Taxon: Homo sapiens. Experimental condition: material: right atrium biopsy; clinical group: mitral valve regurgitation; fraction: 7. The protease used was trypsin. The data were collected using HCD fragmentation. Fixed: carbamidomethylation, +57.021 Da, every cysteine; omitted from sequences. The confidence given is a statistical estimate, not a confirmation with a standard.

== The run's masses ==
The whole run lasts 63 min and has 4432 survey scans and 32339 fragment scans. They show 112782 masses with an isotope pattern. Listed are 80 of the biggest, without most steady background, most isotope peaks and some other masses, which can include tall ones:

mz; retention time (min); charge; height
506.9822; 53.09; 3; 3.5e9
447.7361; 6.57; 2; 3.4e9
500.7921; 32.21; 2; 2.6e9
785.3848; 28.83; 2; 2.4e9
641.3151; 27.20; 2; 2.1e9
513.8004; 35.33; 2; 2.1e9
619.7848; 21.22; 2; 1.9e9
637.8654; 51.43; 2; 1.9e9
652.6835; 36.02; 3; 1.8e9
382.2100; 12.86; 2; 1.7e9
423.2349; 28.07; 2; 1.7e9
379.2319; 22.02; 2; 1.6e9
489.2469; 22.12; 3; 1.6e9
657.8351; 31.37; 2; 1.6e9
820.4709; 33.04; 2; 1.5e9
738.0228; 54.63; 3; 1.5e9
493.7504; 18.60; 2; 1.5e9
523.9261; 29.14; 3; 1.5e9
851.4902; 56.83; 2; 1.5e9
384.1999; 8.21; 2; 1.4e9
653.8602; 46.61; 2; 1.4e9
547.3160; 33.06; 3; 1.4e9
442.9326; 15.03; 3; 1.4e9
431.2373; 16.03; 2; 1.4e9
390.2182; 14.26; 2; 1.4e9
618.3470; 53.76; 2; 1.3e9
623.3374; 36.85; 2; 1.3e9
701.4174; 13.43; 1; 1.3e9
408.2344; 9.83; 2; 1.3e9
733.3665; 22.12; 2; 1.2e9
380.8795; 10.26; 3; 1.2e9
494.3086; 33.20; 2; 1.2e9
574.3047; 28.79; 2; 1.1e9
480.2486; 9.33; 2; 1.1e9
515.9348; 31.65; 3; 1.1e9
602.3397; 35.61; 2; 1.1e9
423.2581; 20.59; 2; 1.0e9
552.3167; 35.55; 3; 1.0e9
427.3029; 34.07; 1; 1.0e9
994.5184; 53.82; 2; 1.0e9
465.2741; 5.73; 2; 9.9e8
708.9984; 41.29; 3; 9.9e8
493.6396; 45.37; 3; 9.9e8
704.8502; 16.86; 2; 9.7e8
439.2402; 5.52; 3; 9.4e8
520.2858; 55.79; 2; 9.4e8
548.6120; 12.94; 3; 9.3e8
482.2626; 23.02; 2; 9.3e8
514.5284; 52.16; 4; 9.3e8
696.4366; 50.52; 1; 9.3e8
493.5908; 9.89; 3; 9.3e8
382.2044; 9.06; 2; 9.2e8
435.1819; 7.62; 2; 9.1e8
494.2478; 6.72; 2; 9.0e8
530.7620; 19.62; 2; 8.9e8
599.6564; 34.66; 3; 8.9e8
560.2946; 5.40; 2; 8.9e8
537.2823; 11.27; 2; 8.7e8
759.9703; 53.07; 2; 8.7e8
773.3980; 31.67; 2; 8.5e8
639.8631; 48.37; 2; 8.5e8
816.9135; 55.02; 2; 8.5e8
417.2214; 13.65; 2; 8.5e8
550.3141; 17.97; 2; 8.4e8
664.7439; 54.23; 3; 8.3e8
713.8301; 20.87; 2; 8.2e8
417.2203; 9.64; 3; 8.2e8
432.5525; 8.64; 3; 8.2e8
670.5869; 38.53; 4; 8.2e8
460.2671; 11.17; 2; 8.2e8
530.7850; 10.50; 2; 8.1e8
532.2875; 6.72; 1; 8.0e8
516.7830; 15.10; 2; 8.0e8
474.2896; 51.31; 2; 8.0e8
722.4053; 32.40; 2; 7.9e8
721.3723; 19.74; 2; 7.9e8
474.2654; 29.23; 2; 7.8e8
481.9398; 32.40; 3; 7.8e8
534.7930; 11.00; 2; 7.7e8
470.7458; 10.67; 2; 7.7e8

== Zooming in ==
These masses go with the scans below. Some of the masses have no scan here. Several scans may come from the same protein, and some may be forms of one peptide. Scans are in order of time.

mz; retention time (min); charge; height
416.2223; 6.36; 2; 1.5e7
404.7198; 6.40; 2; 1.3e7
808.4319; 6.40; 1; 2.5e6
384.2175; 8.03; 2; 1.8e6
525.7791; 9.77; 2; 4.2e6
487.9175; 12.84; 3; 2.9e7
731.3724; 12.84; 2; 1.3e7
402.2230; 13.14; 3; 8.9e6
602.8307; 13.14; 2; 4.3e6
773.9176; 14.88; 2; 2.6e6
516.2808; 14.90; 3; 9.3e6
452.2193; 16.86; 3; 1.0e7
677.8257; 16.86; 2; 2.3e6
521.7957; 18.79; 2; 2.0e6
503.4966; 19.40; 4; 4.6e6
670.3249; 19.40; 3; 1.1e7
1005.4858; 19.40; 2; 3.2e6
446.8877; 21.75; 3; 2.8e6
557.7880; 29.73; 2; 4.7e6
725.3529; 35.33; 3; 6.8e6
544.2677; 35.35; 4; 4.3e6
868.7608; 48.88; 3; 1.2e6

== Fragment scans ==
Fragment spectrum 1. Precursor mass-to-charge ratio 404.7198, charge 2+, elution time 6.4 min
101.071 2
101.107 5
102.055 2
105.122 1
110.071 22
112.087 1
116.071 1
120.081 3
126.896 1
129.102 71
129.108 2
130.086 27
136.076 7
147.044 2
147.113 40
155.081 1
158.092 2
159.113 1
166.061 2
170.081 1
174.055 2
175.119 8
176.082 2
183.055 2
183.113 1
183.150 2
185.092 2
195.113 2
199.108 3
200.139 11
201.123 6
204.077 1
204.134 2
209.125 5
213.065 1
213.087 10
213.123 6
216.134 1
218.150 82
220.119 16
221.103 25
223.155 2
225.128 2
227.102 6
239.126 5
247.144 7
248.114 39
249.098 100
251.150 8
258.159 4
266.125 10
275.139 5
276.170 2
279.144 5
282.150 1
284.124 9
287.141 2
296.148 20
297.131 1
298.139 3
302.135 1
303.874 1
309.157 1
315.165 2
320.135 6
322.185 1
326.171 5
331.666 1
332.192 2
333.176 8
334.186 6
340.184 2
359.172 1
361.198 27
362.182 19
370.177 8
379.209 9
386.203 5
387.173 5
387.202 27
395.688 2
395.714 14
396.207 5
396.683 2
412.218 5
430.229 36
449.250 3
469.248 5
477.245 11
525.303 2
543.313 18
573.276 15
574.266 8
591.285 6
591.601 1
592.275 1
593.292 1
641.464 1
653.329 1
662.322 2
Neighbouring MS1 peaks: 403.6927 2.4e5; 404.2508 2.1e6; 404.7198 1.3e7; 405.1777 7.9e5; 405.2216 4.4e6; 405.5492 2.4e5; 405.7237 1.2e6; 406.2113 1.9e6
Call: QHIPDAK
Match confidence: 98%
Protein: ABC-type organic anion transporter ABCA8 (ABCA8, O94911) (or a close relative)
Annotated peaks:
b2-NH3+: 249.10
y2+: 218.15
y1-H2O+: 129.10
y1+: 147.11
b2-H2O+: 248.11
y4+: 430.23
b3-H2O+: 361.20
y1-NH3+: 130.09
imm(H): 110.07
b5++: 296.15
b3-NH3+: 362.18
y5+: 543.31
b5-H2O+: 573.28
parent-H2O++: 395.71
y2-H2O+: 200.14
b2+: 266.13
internal PD: 213.09
b3+: 379.21
internal PDA: 284.12
internal HI: 251.15
y3+: 333.18
b5-NH3+: 574.27
b5+: 591.29
y2-NH3+: 201.12
parent-NH3++: 396.21
imm(K): 101.11
internal IPD: 326.17
y4-H2O+: 412.22
y5-H2O+: 525.30
internal HI-CO: 223.16
b5-H2O++: 287.14
internal PD-CO: 185.09
a1+: 101.07
y3-H2O+: 315.17
b6+: 662.32
b6++: 331.67

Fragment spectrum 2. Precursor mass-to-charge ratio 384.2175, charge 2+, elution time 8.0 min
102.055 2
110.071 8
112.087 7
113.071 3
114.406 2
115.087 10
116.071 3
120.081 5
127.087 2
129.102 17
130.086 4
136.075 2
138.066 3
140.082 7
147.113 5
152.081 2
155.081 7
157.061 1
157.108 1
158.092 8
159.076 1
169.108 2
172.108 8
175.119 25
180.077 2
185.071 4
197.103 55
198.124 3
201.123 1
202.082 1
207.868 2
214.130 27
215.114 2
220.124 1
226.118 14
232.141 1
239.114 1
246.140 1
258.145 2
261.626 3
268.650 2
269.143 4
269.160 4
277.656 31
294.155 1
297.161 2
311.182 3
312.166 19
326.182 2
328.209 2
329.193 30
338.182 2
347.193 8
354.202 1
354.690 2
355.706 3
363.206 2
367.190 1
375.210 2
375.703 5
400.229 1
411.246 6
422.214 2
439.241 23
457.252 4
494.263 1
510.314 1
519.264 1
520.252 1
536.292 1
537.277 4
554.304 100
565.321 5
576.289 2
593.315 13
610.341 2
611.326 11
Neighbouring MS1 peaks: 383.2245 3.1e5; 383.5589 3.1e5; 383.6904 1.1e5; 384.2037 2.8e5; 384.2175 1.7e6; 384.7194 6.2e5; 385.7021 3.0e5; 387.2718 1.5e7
Call: RGPQPGR
Match confidence: 99%
Protein: Vacuolar protein-sorting-associated protein 36 (VPS36, Q86VN1) (or a close relative)
Annotated peaks:
y5+: 554.30
b2-NH3+: 197.10
y5++: 277.66
y3+: 329.19
b2+: 214.13
y1+: 175.12
b4+: 439.24
y3-NH3+: 312.17
internal PQ: 226.12
b6+: 593.32
y6+: 611.33
y1-NH3+: 158.09
imm(R-NH3): 112.09
internal GP: 155.08
a4+: 411.25
a6+: 565.32
parent-NH3++: 375.70
y4+: 457.25
y5-NH3++: 269.14
y5-NH3+: 537.28
b3+: 311.18
internal PQ-CO: 198.12
y2-NH3+: 215.11
b4-NH3+: 422.21
internal GP-CO: 127.09
b6-NH3+: 576.29
b5++: 268.65
b6++: 297.16
parent-H2O++: 375.21
b5+: 536.29
y2+: 232.14
y1-H2O+: 157.11
b4++: 220.12
b3-NH3+: 294.16
b5-NH3+: 519.26

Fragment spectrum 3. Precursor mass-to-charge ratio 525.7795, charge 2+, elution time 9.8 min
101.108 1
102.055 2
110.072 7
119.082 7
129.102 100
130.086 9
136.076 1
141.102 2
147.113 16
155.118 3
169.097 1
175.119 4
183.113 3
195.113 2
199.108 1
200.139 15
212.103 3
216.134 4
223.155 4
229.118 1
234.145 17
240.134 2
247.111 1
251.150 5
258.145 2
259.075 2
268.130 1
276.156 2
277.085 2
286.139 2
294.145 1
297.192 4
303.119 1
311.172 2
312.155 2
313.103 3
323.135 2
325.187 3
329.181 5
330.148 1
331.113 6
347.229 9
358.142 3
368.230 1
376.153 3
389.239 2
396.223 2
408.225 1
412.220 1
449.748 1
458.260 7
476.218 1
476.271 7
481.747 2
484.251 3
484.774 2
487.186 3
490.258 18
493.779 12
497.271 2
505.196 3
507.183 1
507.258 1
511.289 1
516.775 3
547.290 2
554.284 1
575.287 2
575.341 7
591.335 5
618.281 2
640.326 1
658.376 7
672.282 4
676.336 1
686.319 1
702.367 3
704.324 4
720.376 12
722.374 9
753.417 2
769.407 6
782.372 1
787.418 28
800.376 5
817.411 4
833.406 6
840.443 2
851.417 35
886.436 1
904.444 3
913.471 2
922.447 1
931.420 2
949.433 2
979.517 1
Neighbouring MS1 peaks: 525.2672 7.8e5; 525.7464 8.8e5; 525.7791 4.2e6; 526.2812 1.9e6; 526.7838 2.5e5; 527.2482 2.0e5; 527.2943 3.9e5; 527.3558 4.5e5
Call: AKEM[Oxidation]VELSK
Match confidence: 99%
Protein: Vacuolar protein-sorting-associated protein 36 (VPS36, Q86VN1)
Annotated peaks:
y1-H2O+: 129.10
y7+: 851.42
y7-CH4SO+: 787.42
y8++: 490.26
y2+: 234.15
y1+: 147.11
b2+: 200.14
parent-CH4SO++: 493.78
y6+: 722.37
y1-NH3+: 130.09
y3+: 347.23
y6-CH4SO+: 658.38
y4-H2O+: 458.26
y5+: 575.34
y4+: 476.27
y7-H2O+: 833.41
b3+: 329.18
y2-H2O+: 216.13
b6+: 704.32
b7+: 817.41
b2-NH3+: 183.11
parent-H2O++: 516.78
internal EM[Oxidation]VE: 505.20
internal EM[Oxidation]V-H2O: 358.14
internal EM[Oxidation]V: 376.15
b8+: 904.44
b3-H2O+: 311.17
y8-NH3++: 481.75
b5+: 575.29
b7-CH4SO+: 753.42
b3-NH3+: 312.16
imm(E): 102.06
b8-CH4SO+: 840.44
a5+: 547.29
b6-CH4SO+: 640.33
b4-CH4SO+: 412.22
b4+: 476.22
imm(K): 101.11
a6+: 676.34
y8+: 979.52
b5-CH4SO+: 511.29
b8-H2O+: 886.44
b6-H2O+: 686.32

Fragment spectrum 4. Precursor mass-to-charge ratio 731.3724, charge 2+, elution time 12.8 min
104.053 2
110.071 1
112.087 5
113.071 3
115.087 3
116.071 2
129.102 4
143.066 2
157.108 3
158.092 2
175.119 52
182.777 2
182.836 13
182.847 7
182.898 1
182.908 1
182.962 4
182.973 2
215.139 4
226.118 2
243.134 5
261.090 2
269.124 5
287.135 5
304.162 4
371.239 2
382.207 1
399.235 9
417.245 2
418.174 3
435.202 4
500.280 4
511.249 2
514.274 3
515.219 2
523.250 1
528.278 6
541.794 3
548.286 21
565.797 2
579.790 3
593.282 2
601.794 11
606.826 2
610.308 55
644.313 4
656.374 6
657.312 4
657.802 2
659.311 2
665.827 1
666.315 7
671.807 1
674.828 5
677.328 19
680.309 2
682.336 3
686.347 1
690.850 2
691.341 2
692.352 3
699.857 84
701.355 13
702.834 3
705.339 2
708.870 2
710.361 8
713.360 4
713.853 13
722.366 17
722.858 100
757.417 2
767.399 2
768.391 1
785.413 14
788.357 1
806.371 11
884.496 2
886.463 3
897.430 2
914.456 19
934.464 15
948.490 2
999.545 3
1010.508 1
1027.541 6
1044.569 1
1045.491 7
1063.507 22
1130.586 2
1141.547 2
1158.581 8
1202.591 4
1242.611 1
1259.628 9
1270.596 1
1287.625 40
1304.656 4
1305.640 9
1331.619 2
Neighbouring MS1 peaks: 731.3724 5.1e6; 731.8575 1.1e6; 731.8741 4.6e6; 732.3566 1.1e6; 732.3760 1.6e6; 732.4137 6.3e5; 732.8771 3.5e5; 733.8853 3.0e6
Call: IEREKEELMER
Match confidence: 99%
Protein: Moesin (MSN, P26038) (or a close relative)
Annotated peaks:
parent-NH3++: 722.86
y9++: 610.31
y1+: 175.12
b10+: 1287.63
y8+: 1063.51
y4+: 548.29
b7+: 914.46
y5+: 677.33
parent-H2O++: 722.37
y7+: 934.46
b6+: 785.41
y6+: 806.37
y9-NH3++: 601.79
b3+: 399.24
a10+: 1259.63
b9+: 1158.58
y8-H2O+: 1045.49
y10-NH3++: 666.32
b8+: 1027.54
b4+: 528.28
b5+: 656.37
y10++: 674.83
imm(R-NH3): 112.09
b2+: 243.13
y2-NH3+: 287.14
a4+: 500.28
y3+: 435.20
a2+: 215.14
y2+: 304.16
y9-NH3+: 1202.59
b10++: 644.31
a7+: 886.46
y3-NH3+: 418.17
y1-H2O+: 157.11
a8+: 999.55
b9++: 579.79
b8++: 514.27
b6-H2O+: 767.40
b7-NH3+: 897.43
y1-NH3+: 158.09
b4-NH3+: 511.25
a9+: 1130.59
internal ME: 261.09
a3+: 371.24
a6+: 757.42
y10-NH3+: 1331.62
b9-NH3+: 1141.55
imm(M): 104.05
y10-H2O++: 665.83
b8-NH3+: 1010.51
b10-NH3+: 1270.60
y6-H2O+: 788.36
b6-NH3+: 768.39
y8-H2O++: 523.25
b3-NH3+: 382.21

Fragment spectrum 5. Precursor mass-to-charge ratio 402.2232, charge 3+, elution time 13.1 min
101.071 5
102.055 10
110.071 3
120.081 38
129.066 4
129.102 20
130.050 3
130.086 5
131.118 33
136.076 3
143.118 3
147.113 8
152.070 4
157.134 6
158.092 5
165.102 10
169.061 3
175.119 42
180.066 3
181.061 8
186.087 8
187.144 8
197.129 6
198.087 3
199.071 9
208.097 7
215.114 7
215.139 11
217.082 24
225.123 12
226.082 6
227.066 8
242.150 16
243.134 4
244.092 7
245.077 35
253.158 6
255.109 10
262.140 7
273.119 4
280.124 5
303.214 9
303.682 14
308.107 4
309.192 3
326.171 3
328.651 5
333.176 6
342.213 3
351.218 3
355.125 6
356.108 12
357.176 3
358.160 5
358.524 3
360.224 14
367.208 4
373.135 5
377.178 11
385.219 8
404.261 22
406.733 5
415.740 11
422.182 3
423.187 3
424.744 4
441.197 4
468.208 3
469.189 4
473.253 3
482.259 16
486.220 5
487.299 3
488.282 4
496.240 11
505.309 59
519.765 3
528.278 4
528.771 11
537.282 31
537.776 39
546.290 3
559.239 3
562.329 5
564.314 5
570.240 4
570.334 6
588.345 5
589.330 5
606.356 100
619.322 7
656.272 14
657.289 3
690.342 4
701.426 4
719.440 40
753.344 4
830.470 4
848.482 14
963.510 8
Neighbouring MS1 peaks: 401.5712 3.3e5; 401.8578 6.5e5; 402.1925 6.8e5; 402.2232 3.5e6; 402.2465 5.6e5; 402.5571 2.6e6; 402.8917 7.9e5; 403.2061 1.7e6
Call: LQDELTTTKR
Match confidence: 99%
Protein: Protein phosphatase 1 regulatory subunit 21 (PPP1R21, Q6ZMI0)
Annotated peaks:
y5+: 606.36
y4+: 505.31
y1+: 175.12
y6+: 719.44
y9-NH3++: 537.78
internal DE: 245.08
y9-H2O++: 537.28
internal DE-CO: 217.08
y3+: 404.26
y8++: 482.26
b2+: 242.15
y6++: 360.22
y7+: 848.48
y5++: 303.68
b2-NH3+: 225.12
y7-H2O++: 415.74
internal LT: 215.14
imm(E): 102.06
y2+: 303.21
internal LT-CO: 187.14
y8+: 963.51
internal DE-H2O: 227.07
internal QD: 244.09
internal LT-H2O: 197.13
y4++: 253.16
internal QDE-H2O: 355.13
imm(Q): 101.07
y5-H2O+: 588.35
internal DEL: 358.16
y5-NH3+: 589.33
internal QDE: 373.14
y1-NH3+: 158.09
b4+: 486.22
y7++: 424.74
b4-NH3+: 469.19
y6-H2O+: 701.43
y4-NH3+: 488.28
internal EL: 243.13
y7-H2O+: 830.47
y8-H2O++: 473.25
y9++: 546.29
y6-H2O++: 351.22
y4-H2O+: 487.30
b3+: 357.18
b4-H2O+: 468.21

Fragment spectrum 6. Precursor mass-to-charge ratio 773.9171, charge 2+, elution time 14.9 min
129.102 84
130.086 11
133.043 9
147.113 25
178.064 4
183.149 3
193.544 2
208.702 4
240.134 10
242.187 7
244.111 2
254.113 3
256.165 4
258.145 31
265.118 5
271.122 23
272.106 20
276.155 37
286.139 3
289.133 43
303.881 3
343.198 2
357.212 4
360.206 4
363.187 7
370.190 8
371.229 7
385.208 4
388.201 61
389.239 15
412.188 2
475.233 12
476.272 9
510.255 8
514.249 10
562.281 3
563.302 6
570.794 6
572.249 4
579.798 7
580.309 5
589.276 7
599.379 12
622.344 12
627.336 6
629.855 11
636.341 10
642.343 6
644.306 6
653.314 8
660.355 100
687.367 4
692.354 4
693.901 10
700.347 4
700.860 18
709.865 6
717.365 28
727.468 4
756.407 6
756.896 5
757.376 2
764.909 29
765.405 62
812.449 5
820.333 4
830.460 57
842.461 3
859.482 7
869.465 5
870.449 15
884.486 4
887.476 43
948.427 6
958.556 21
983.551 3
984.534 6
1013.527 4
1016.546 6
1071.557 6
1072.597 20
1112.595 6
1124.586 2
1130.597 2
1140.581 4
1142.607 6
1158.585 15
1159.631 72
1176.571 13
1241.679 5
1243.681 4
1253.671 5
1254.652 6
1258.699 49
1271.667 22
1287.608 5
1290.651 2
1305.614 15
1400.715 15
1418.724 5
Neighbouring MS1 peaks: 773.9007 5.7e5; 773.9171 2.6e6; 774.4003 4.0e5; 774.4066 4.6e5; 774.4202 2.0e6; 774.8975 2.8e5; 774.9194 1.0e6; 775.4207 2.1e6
Call: CKVSNKGLPSSIEK
Match confidence: 99%
Protein: Immunoglobulin heavy constant gamma 4 (IGHG4, P01861)
Annotated peaks:
y6+: 660.36
y1-H2O+: 129.10
y11+: 1159.63
parent-NH3++: 765.41
b3+: 388.20
y8+: 830.46
y12+: 1258.70
b8+: 887.48
b2+: 289.13
y2+: 276.16
y2-H2O+: 258.15
parent-H2O++: 764.91
b6+: 717.37
y1+: 147.11
b2-H2O+: 271.12
b12+: 1271.67
y9+: 958.56
b2-NH3+: 272.11
y10+: 1072.60
b13++: 700.86
b8-NH3+: 870.45
b13+: 1400.72
y3+: 389.24
b11+: 1158.59
b4+: 475.23
y1-NH3+: 130.09
y12++: 629.86
b12++: 636.34
y13++: 693.90
internal PSSIE: 514.25
y4+: 476.27
a1+: 133.04
b3-H2O+: 370.19
y3-H2O+: 371.23
b5+: 589.28
b11++: 579.80
a8+: 859.48
b11-H2O++: 570.79
b12-H2O++: 627.34
b10+: 1071.56
y5+: 563.30
y11-NH3+: 1142.61
y7-NH3+: 756.41
b9+: 984.53
y6-H2O+: 642.34
b12-NH3+: 1254.65
y12-NH3+: 1241.68
b8-H2O+: 869.47
y8-H2O+: 812.45
b12-H2O+: 1253.67
b13-NH3++: 692.35
a12+: 1243.68
a3+: 360.21
b5-NH3+: 572.25
internal LPSS: 385.21
b6-NH3+: 700.35
b11-H2O+: 1140.58
a11+: 1130.60

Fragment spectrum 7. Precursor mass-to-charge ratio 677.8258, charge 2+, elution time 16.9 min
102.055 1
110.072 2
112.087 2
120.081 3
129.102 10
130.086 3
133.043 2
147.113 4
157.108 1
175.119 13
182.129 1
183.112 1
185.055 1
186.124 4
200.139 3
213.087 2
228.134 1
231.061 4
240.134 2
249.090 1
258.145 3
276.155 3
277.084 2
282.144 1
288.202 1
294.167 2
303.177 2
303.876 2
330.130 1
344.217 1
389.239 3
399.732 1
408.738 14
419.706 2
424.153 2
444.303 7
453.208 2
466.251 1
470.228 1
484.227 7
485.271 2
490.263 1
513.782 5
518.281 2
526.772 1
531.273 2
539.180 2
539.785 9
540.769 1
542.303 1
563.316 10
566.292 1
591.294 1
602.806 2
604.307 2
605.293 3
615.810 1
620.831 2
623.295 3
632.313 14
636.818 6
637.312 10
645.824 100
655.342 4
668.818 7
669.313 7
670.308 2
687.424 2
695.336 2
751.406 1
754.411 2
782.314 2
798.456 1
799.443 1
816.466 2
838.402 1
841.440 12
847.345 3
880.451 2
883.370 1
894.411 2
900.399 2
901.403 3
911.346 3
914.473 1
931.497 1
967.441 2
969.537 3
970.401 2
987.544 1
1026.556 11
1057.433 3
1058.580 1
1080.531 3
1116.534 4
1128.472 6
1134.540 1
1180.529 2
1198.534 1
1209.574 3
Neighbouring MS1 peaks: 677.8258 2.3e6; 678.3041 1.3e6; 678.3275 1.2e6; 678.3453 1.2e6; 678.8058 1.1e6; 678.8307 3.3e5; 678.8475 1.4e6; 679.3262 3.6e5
Call: M[Oxidation]EFDEKDLRR
Match confidence: 99%
Protein: Dynamin-2 (DNM2, P50570)
Annotated peaks:
parent-CH4SO++: 645.82
y6++: 408.74
y1+: 175.12
y8++: 539.79
parent-NH3++: 669.31
parent-H2O++: 668.82
y3+: 444.30
b9-CH4SO+: 1116.53
b7+: 911.35
b7-CH4SO+: 847.35
imm(F): 120.08
b4+: 539.18
y6+: 816.47
imm(R-NH3): 112.09
b2+: 277.08
b9+: 1180.53
b3+: 424.15
b2-CH4SO+: 213.09
y5+: 687.42
y9++: 604.31
y8-NH3++: 531.27
y5++: 344.22
y7-NH3+: 914.47
y7++: 466.25
y6-H2O++: 399.73
y6-NH3+: 799.44
a2+: 249.09
y6-H2O+: 798.46
y1-H2O+: 157.11
y4-NH3+: 542.30
imm(E): 102.06
y7+: 931.50
Apparently also in the isolation window: DDVGKSVHELEK (2+), giving y1+ 147.11, b2+ 231.06, y2+ 276.16, b3+ 330.13, y3+ 389.24, y4+ 518.28, y5+ 655.34, y6+ 754.41, b8+ 838.40, y7+ 841.44, b9+ 967.44, y8+ 969.54, y9+ 1026.56, b10+ 1080.53, b11+ 1209.57

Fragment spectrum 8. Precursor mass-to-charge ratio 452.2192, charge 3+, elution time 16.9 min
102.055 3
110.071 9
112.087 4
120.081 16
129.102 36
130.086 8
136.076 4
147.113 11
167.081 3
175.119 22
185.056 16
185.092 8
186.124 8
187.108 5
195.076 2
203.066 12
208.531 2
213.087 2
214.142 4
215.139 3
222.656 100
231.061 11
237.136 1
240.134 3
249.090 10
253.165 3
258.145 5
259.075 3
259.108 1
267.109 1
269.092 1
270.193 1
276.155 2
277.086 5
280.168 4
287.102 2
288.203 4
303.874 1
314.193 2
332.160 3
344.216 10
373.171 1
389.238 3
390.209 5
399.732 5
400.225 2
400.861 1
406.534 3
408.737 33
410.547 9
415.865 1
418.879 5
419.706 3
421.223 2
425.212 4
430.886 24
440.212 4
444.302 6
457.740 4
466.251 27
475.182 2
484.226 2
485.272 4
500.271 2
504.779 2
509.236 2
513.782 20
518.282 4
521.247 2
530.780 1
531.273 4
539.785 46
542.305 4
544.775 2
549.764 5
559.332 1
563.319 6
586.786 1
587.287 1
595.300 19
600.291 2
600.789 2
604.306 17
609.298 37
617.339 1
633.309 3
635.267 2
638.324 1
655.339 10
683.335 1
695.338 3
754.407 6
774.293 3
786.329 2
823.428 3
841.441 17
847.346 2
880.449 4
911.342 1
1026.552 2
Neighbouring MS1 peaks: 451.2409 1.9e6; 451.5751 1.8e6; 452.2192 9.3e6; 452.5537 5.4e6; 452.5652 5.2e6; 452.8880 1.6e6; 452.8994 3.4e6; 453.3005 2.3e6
The same neutral mass as scan 7, at another charge and at about the same time. Recurring here: that scan's b7+, y1+, y3+, y5++, y6++, y7++, y8++ and y9++.
Call: M[Oxidation]EFDEKDLRR
Match confidence: 99%
Protein: Dynamin-2 (DNM2, P50570)
Annotated peaks:
y3++: 222.66
y8++: 539.79
y6++: 408.74
y7++: 466.25
parent-CH4SO+++: 430.89
y1+: 175.12
y9-H2O++: 595.30
y9++: 604.31
imm(F): 120.08
a2+: 249.09
y5++: 344.22
y3+: 444.30
internal EK: 258.15
b2+: 277.09
y6-H2O++: 399.73
imm(R-NH3): 112.09
y3-NH3++: 214.14
y8-NH3++: 531.27
y4++: 280.17
y7-NH3++: 457.74
y4-NH3+: 542.31
imm(E): 102.06
internal EK-H2O: 240.13
b2-H2O+: 259.08
y6-NH3++: 400.23
b2-CH4SO+: 213.09
b4-CH4SO+: 475.18
b7-CH4SO+: 847.35
y2-NH3+: 314.19
y8-H2O++: 530.78
y4+: 559.33
internal DEK: 373.17
internal LR: 270.19
b7+: 911.34

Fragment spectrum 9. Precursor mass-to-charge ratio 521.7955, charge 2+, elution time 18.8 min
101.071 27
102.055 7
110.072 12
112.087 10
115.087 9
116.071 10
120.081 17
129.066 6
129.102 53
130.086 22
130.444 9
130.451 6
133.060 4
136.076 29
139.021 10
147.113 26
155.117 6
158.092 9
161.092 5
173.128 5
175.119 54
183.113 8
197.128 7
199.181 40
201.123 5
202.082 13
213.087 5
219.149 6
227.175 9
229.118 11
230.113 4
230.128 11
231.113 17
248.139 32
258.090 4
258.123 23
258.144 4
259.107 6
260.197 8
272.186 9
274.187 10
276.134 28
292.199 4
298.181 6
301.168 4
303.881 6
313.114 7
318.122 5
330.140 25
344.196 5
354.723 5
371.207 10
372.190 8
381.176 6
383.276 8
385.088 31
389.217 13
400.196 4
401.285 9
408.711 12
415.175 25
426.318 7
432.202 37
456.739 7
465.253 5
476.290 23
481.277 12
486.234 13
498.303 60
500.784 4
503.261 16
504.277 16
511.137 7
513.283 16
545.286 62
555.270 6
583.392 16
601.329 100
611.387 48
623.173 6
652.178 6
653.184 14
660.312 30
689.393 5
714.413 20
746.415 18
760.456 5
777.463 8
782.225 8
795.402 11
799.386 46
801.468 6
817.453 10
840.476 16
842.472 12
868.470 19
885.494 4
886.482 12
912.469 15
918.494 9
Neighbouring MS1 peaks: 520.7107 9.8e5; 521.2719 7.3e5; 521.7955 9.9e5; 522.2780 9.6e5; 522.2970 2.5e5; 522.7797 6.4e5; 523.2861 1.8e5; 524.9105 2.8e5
Call: LIRDIPCR
Match confidence: 99%
Protein: TBC1 domain family member 24 (TBC1D24, Q9ULP9)
Annotated peaks:
y4+: 545.29
b4+: 498.30
y1+: 175.12
b5+: 611.39
y6-NH3+: 799.39
a2+: 199.18
y3+: 432.20
y5+: 660.31
y3-NH3+: 415.18
b7+: 868.47
parent-NH3++: 513.28
a5+: 583.39
a7+: 840.48
y7-NH3+: 912.47
b4-NH3+: 481.28
y6++: 408.71
imm(R-NH3): 112.09
b2+: 227.18
y1-NH3+: 158.09
b3+: 383.28
y7-NH3++: 456.74
b6++: 354.72
y7++: 465.25
y2-NH3+: 318.12
y6-NH3++: 400.20
Apparently also in the isolation window: SNQIPTEVR (2+), giving b2+ 202.08, y2+ 274.19, b3+ 330.14, y4+ 504.28, y5+ 601.33, y6+ 714.41, y7+ 842.47

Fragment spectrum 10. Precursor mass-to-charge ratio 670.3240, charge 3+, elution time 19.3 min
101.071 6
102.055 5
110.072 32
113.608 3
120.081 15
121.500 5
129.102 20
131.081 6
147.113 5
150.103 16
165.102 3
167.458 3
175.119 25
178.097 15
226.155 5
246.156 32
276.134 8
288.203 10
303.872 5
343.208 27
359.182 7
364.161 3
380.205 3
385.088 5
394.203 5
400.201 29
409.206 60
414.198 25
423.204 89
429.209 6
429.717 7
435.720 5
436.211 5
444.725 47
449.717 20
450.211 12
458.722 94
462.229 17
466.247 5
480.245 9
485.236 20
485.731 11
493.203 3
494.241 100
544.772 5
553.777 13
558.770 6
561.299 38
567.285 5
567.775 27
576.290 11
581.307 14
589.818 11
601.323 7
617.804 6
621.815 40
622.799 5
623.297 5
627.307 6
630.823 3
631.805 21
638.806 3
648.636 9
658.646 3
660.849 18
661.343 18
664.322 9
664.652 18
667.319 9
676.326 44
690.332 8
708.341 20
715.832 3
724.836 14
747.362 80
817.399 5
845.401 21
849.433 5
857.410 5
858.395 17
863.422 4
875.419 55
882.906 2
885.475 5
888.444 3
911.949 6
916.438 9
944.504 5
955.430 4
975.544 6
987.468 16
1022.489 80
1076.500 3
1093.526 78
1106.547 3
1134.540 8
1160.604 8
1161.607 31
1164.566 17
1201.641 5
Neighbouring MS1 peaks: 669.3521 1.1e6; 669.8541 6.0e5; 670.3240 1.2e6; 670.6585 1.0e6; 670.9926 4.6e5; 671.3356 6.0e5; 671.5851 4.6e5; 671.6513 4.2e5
Call: EGPPRGNHAAFQADVSEAR
Match confidence: 99%
Protein: (3R)-3-hydroxyacyl-CoA dehydrogenase (HSD17B8, Q92506)
Annotated peaks:
b10++: 494.24
b9++: 458.72
b8++: 423.20
y9+: 1022.49
y7+: 747.36
y10+: 1093.53
y8+: 875.42
y6+: 676.33
y5+: 561.30
imm(H): 110.07
y2+: 246.16
b11++: 567.78
b8-H2O++: 414.20
y1+: 175.12
b8+: 845.40
b12++: 631.81
b9-H2O++: 449.72
b10-H2O++: 485.24
b7+: 708.34
parent-NH3+++: 664.65
y11+: 1164.57
y4+: 462.23
y8-NH3+: 858.40
b10+: 987.47
imm(F): 120.08
b14++: 724.84
b9-NH3++: 450.21
b10-NH3++: 485.73
b6-H2O+: 576.29
b9+: 916.44
b13++: 667.32
parent-H2O+++: 664.32
b11+: 1134.54
b7-H2O+: 690.33
internal FQ: 276.13
y18+++: 627.31
b11-H2O++: 558.77
imm(Q): 101.07
y8-H2O++: 429.21
y17++: 911.95
b12-NH3++: 623.30
y8-H2O+: 857.41
b12-H2O++: 622.80
a1+: 102.06
y16++: 863.42
b14-H2O++: 715.83
y10-NH3+: 1076.50
a9+: 888.44
a11+: 1106.55

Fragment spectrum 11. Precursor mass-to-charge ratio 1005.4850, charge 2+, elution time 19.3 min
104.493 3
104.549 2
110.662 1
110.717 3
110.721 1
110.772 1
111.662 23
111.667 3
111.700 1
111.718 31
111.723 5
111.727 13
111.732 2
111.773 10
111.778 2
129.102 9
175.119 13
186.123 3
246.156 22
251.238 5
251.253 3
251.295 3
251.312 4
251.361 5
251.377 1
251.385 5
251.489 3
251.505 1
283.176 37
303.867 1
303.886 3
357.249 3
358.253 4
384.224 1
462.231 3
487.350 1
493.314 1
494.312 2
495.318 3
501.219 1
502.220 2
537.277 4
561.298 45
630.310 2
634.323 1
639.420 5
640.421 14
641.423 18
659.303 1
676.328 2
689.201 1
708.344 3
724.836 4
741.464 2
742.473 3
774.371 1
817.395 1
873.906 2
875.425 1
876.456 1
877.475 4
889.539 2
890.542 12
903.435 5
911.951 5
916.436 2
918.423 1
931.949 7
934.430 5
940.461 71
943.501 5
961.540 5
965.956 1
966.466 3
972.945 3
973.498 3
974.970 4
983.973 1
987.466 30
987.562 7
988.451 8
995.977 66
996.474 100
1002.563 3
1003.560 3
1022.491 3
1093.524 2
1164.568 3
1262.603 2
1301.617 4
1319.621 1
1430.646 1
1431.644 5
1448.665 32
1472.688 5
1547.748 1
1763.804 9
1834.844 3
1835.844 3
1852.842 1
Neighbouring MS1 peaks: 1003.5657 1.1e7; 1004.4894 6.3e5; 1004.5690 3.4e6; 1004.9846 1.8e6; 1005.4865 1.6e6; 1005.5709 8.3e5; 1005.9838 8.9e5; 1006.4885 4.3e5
Call: EGPPRGNHAAFQADVSEAR with an M+1 precursor
Match confidence: 99%
Protein: (3R)-3-hydroxyacyl-CoA dehydrogenase (HSD17B8, Q92506)
Annotated peaks:
parent-NH3++: 996.47
y18++: 940.46
parent-H2O++: 995.98
y5+: 561.30
b14+: 1448.67
y2+: 246.16
y1+: 175.12
b17+: 1763.80
y18-NH3++: 931.95
y14+: 1472.69
y17++: 911.95
y17-NH3++: 903.44
b14-NH3+: 1431.64
b14++: 724.84
y12+: 1301.62
b5+: 537.28
b18+ isotope: 1835.84
y11+: 1164.57
y4+: 462.23
b7+: 708.34
y9+: 1022.49
b18+: 1834.84
y10+: 1093.52
y6+: 676.33
b12+: 1262.60
b9+: 916.44
y8+: 875.43
b14-H2O+: 1430.65
b15++: 774.37
y6-NH3+: 659.30
b15+: 1547.75

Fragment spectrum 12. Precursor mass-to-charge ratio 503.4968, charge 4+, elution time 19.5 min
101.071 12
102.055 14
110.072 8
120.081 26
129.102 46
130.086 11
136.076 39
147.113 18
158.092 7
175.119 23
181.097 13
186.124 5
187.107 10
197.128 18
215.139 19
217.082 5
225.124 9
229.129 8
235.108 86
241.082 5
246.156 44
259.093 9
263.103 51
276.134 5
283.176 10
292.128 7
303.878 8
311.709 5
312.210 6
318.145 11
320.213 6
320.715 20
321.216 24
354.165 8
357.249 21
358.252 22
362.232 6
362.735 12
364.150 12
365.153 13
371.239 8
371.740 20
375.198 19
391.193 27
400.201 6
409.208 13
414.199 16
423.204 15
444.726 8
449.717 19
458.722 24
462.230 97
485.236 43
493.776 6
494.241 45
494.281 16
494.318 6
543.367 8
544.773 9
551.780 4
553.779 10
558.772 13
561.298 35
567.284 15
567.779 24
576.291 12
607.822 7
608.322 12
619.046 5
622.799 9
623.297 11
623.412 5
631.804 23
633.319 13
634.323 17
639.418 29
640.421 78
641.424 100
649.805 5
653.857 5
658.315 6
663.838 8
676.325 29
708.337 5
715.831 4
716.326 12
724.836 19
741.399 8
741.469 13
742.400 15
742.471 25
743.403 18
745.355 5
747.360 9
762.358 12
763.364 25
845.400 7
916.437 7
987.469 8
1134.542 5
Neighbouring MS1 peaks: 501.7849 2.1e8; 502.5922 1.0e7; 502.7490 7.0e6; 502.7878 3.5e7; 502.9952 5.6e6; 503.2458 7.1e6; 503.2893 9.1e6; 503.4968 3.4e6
Call: EGPPRGNHAAFQADVSEAR with an M+2 precursor
Match confidence: 99%
Protein: (3R)-3-hydroxyacyl-CoA dehydrogenase (HSD17B8, Q92506)
Annotated peaks:
y4+: 462.23
b10++: 494.24
y2+: 246.16
b10-H2O++: 485.24
y5+: 561.30
y6+: 676.33
imm(F): 120.08
b11++: 567.78
b9++: 458.72
y1+: 175.12
b12++: 631.80
y3+: 375.20
b14++: 724.84
b9-H2O++: 449.72
internal PRGNHA isotope: 634.32
b8-H2O++: 414.20
b8++: 423.20
a1+: 102.06
b11-H2O++: 558.77
internal PRGNHA: 633.32
b6-H2O+: 576.29
b14-NH3++: 716.33
imm(Q): 101.07
b12-H2O++ isotope: 623.30
b12-H2O++: 622.80
y7+: 747.36
b10+: 987.47
imm(H): 110.07
y2-NH3+: 229.13
y1-NH3+: 158.09
b8+: 845.40
b9+: 916.44
y6-H2O+: 658.32
b7+: 708.34
b11+: 1134.54
b14-H2O++: 715.83

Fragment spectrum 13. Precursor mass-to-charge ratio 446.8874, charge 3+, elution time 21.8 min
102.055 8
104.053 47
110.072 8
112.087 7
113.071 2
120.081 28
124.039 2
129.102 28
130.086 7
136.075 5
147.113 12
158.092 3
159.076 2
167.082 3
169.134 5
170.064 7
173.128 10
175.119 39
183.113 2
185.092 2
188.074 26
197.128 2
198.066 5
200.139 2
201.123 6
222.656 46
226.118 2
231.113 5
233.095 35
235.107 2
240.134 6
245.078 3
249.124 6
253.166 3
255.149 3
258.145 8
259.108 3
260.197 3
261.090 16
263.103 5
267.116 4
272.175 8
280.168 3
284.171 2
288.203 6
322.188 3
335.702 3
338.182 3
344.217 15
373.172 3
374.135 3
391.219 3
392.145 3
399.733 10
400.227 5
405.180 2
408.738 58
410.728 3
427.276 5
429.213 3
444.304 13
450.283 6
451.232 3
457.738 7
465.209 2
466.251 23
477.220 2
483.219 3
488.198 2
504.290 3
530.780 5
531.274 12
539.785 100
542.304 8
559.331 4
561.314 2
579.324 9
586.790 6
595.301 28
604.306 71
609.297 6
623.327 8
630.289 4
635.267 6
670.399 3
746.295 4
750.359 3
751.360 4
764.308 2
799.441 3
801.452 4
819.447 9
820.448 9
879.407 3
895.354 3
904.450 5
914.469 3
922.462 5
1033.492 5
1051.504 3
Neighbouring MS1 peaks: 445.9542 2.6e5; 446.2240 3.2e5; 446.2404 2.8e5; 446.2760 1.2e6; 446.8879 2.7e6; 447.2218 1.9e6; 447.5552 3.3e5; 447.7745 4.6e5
Against scan 8, this peptide measures about 16.00 Da lighter. Shared peaks include scan 8's y3++, y4+, y4++, y5++, y6++, y7++, y8++ and y9++. Moved by the same mass: scan 8's b2+ to 261.09, b7+ to 895.35.
Call: MEFDEKDLRR
Match confidence: 99%
Protein: Dynamin-2 (DNM2, P50570)
Annotated peaks:
y8++: 539.79
y9++: 604.31
y6++: 408.74
imm(M): 104.05
y3++: 222.66
y1+: 175.12
a2+: 233.10
imm(F): 120.08
y9-H2O++: 595.30
y7++: 466.25
b2+: 261.09
y5++: 344.22
y3+: 444.30
y8-NH3++: 531.27
y6-H2O++: 399.73
y4-NH3+: 542.30
imm(E): 102.06
internal EK: 258.15
imm(R-NH3): 112.09
y7-NH3++: 457.74
internal EK-H2O: 240.13
y3-NH3+: 427.28
y6-NH3++: 400.23
internal FD: 263.10
y8-H2O++: 530.78
y4+: 559.33
y5-NH3++: 335.70
y7-NH3+: 914.47
internal EFD-H2O: 374.14
internal DEK: 373.17
y4++: 280.17
b7+: 895.35
internal EFD: 392.15
y1-NH3+: 158.09
internal DE: 245.08
y6-NH3+: 799.44
y5-NH3+: 670.40
internal FD-CO: 235.11
internal DEKD: 488.20

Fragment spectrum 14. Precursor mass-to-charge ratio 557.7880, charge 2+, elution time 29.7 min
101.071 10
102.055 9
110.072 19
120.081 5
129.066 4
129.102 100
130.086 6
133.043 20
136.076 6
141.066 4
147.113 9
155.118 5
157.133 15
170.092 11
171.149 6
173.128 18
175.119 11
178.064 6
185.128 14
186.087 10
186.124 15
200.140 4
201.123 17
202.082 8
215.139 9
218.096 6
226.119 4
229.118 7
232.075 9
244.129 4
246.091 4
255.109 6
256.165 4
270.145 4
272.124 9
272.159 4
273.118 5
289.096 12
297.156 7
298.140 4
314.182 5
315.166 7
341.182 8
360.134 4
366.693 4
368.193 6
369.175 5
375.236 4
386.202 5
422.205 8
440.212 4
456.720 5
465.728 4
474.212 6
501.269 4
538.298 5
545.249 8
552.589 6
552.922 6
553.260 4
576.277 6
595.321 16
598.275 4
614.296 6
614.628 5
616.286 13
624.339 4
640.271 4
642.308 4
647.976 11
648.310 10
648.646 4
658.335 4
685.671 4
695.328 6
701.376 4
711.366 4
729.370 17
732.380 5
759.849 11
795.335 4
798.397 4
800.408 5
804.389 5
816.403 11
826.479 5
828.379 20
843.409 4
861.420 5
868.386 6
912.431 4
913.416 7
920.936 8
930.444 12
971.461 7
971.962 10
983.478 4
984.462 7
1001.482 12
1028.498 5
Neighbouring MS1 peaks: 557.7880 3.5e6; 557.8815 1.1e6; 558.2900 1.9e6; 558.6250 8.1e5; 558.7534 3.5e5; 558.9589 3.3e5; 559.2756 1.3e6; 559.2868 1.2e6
Call: none found

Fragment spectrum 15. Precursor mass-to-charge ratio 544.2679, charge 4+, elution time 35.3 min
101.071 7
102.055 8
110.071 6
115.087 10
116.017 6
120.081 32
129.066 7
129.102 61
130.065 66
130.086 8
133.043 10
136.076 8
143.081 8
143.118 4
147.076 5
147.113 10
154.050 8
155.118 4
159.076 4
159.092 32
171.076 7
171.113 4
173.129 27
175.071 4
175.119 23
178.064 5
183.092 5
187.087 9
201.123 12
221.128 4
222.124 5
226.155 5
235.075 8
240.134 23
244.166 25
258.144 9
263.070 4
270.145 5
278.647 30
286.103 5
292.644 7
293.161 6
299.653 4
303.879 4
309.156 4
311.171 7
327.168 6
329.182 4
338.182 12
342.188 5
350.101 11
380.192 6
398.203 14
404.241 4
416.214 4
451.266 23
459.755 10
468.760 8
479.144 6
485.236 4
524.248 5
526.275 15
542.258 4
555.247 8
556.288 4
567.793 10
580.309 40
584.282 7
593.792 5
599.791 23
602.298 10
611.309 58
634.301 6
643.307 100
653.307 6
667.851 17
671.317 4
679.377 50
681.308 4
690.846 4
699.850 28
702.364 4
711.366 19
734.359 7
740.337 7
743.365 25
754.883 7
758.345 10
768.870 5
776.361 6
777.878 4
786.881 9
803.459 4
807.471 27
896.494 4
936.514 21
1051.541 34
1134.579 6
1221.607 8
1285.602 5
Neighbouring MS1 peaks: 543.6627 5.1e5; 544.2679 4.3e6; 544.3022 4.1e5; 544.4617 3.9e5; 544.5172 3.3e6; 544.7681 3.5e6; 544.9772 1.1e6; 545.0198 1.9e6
Call: EKASWSSLSM[Oxidation]DEKVELYR
Match confidence: 99%
Protein: Cytochrome c oxidase subunit 4 isoform 1, mitochondrial (COX4I1, P13073)
Annotated peaks:
y10++: 643.31
y10-CH4SO++: 611.31
y5+: 679.38
y4+: 580.31
y8+: 1051.54
imm(W): 159.09
y11++: 699.85
y6+: 807.47
internal SL-CO: 173.13
y12++: 743.37
y3+: 451.27
y9++: 599.79
b2-H2O+: 240.13
y1+: 175.12
y7+: 936.51
y12-CH4SO++: 711.37
y11-CH4SO++: 667.85
y8++: 526.28
b4-H2O+: 398.20
y2+: 338.18
internal SL: 201.12
internal SM[Oxidation]D: 350.10
b5+: 602.30
y9-CH4SO++: 567.79
y7-H2O++: 459.76
b7-H2O+: 758.35
y13++: 786.88
b2+: 258.14
a1+: 102.06
y7++: 468.76
y10-CH4SO+: 1221.61
imm(Y): 136.08
internal SM[Oxidation]: 235.08
b5-H2O+: 584.28
b3-H2O+: 311.17
y12-H2O++: 734.36
y13-CH4SO++: 754.88
b5-H2O++: 292.64
y10-H2O++: 634.30
b7+: 776.36
y9-CH4SO+: 1134.58
internal SM[Oxidation]DE: 479.14
y10+: 1285.60
internal SS-CO: 147.08
b6-H2O+: 671.32
internal AS: 159.08
y11-H2O++: 690.85
internal M[Oxidation]D: 263.07
b4+: 416.21
y6++: 404.24
internal SS: 175.07
b3+: 329.18
y13-H2O++: 777.88

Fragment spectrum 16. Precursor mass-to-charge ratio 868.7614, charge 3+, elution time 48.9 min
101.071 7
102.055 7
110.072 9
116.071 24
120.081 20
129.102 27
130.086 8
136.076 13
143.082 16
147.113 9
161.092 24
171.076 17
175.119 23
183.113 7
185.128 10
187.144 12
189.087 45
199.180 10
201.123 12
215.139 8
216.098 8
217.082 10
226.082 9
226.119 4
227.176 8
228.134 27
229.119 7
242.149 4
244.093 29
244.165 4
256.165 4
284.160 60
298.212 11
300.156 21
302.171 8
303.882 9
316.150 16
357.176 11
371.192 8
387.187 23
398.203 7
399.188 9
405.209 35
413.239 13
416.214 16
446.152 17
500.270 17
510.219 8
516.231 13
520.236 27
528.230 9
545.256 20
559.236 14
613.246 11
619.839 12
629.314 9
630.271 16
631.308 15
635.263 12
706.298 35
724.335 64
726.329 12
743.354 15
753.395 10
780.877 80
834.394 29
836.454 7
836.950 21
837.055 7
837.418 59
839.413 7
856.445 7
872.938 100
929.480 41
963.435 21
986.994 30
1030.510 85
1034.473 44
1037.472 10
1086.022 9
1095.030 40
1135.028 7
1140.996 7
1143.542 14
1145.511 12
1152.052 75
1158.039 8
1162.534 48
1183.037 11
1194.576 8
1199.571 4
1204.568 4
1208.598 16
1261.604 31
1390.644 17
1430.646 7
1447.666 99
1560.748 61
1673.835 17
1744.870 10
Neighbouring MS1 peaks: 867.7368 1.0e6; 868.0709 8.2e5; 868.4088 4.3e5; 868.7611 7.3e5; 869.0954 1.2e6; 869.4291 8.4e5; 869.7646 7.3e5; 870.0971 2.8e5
Call: STINESDIAILGEVQAEKADDTER
Match confidence: 99%
Protein: ABC-type organic anion transporter ABCA8 (ABCA8, O94911)
Annotated peaks:
y16++: 872.94
y13+: 1447.67
y19++: 1030.51
y14++: 780.88
y21++: 1152.05
y13++: 724.34
y14+: 1560.75
b3-H2O+: 284.16
y15++: 837.42
y10+: 1162.53
b2+: 189.09
y9+: 1034.47
y17++: 929.48
y20++: 1095.03
y3+: 405.21
y6+: 706.30
y11+: 1261.60
y18++: 986.99
internal NE: 244.09
y7+: 834.39
internal IN: 228.13
y4+: 520.24
a2+: 161.09
internal SDIA: 387.19
y1+: 175.12
y8+: 963.44
internal DIA: 300.16
b5+: 545.26
y12+: 1390.64
y15+: 1673.84
b2-H2O+: 171.08
internal NESD: 446.15
y22++: 1208.60
b4+: 416.21
internal SDI: 316.15
y11++: 631.31
y21-NH3++: 1143.54
internal DIAI: 413.24
y5+: 635.26
internal DI-CO: 201.12
internal TI-CO: 187.14
y10-NH3+: 1145.51
internal INE: 357.18
internal IAI: 298.21
y16+: 1744.87
internal IL-CO: 199.18
internal IA: 185.13
internal ES: 217.08
b4-NH3+: 399.19
b5-NH3+: 528.23
y20-H2O++: 1086.02
internal NE-H2O: 226.08
internal IL: 227.18
internal TI: 215.14
internal NE-CO: 216.10
b3+: 302.17
internal DI: 229.12
y13-NH3+: 1430.65
b4-H2O+: 398.20
imm(E): 102.06
imm(Q): 101.07

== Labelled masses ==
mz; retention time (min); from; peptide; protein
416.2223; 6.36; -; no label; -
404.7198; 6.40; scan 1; QHIPDAK; ABCA8 (or a close relative)
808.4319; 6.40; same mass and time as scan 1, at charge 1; QHIPDAK; ABCA8 (or a close relative)
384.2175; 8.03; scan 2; RGPQPGR; VPS36 (or a close relative)
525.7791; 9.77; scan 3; AKEM[Oxidation]VELSK; VPS36
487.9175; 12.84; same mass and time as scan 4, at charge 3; IEREKEELMER; MSN (or a close relative)
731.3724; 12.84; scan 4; IEREKEELMER; MSN (or a close relative)
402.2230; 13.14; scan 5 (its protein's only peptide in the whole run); LQDELTTTKR; PPP1R21 (rests on one peptide)
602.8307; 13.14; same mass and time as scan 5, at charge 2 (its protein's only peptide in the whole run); LQDELTTTKR; PPP1R21 (rests on one peptide)
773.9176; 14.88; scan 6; CKVSNKGLPSSIEK; IGHG4
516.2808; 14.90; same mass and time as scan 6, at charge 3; CKVSNKGLPSSIEK; IGHG4
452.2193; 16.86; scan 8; M[Oxidation]EFDEKDLRR; DNM2
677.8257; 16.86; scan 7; M[Oxidation]EFDEKDLRR; DNM2
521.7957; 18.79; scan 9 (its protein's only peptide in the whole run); LIRDIPCR; TBC1D24 (rests on one peptide)
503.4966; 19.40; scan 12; EGPPRGNHAAFQADVSEAR with an M+2 precursor; HSD17B8
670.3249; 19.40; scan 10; EGPPRGNHAAFQADVSEAR; HSD17B8
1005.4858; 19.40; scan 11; EGPPRGNHAAFQADVSEAR with an M+1 precursor; HSD17B8
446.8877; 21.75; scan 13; MEFDEKDLRR; DNM2
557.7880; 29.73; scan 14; no label; -
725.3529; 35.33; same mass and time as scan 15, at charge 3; EKASWSSLSM[Oxidation]DEKVELYR; COX4I1
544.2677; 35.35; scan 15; EKASWSSLSM[Oxidation]DEKVELYR; COX4I1
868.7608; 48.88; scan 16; STINESDIAILGEVQAEKADDTER; ABCA8

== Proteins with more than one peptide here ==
- Scans 1 and 16: 2 peptides of ABC-type organic anion transporter ABCA8 (ABCA8, O94911). These scans cover residues 731-737 and 794-817 of its 1621 residues. 1 of the peptides could also come from a close relative.
- Scans 2 and 3: 2 peptides of Vacuolar protein-sorting-associated protein 36 (VPS36, Q86VN1). These scans cover residues 144-150 and 188-196 of its 386 residues. 1 of the peptides could also come from a close relative.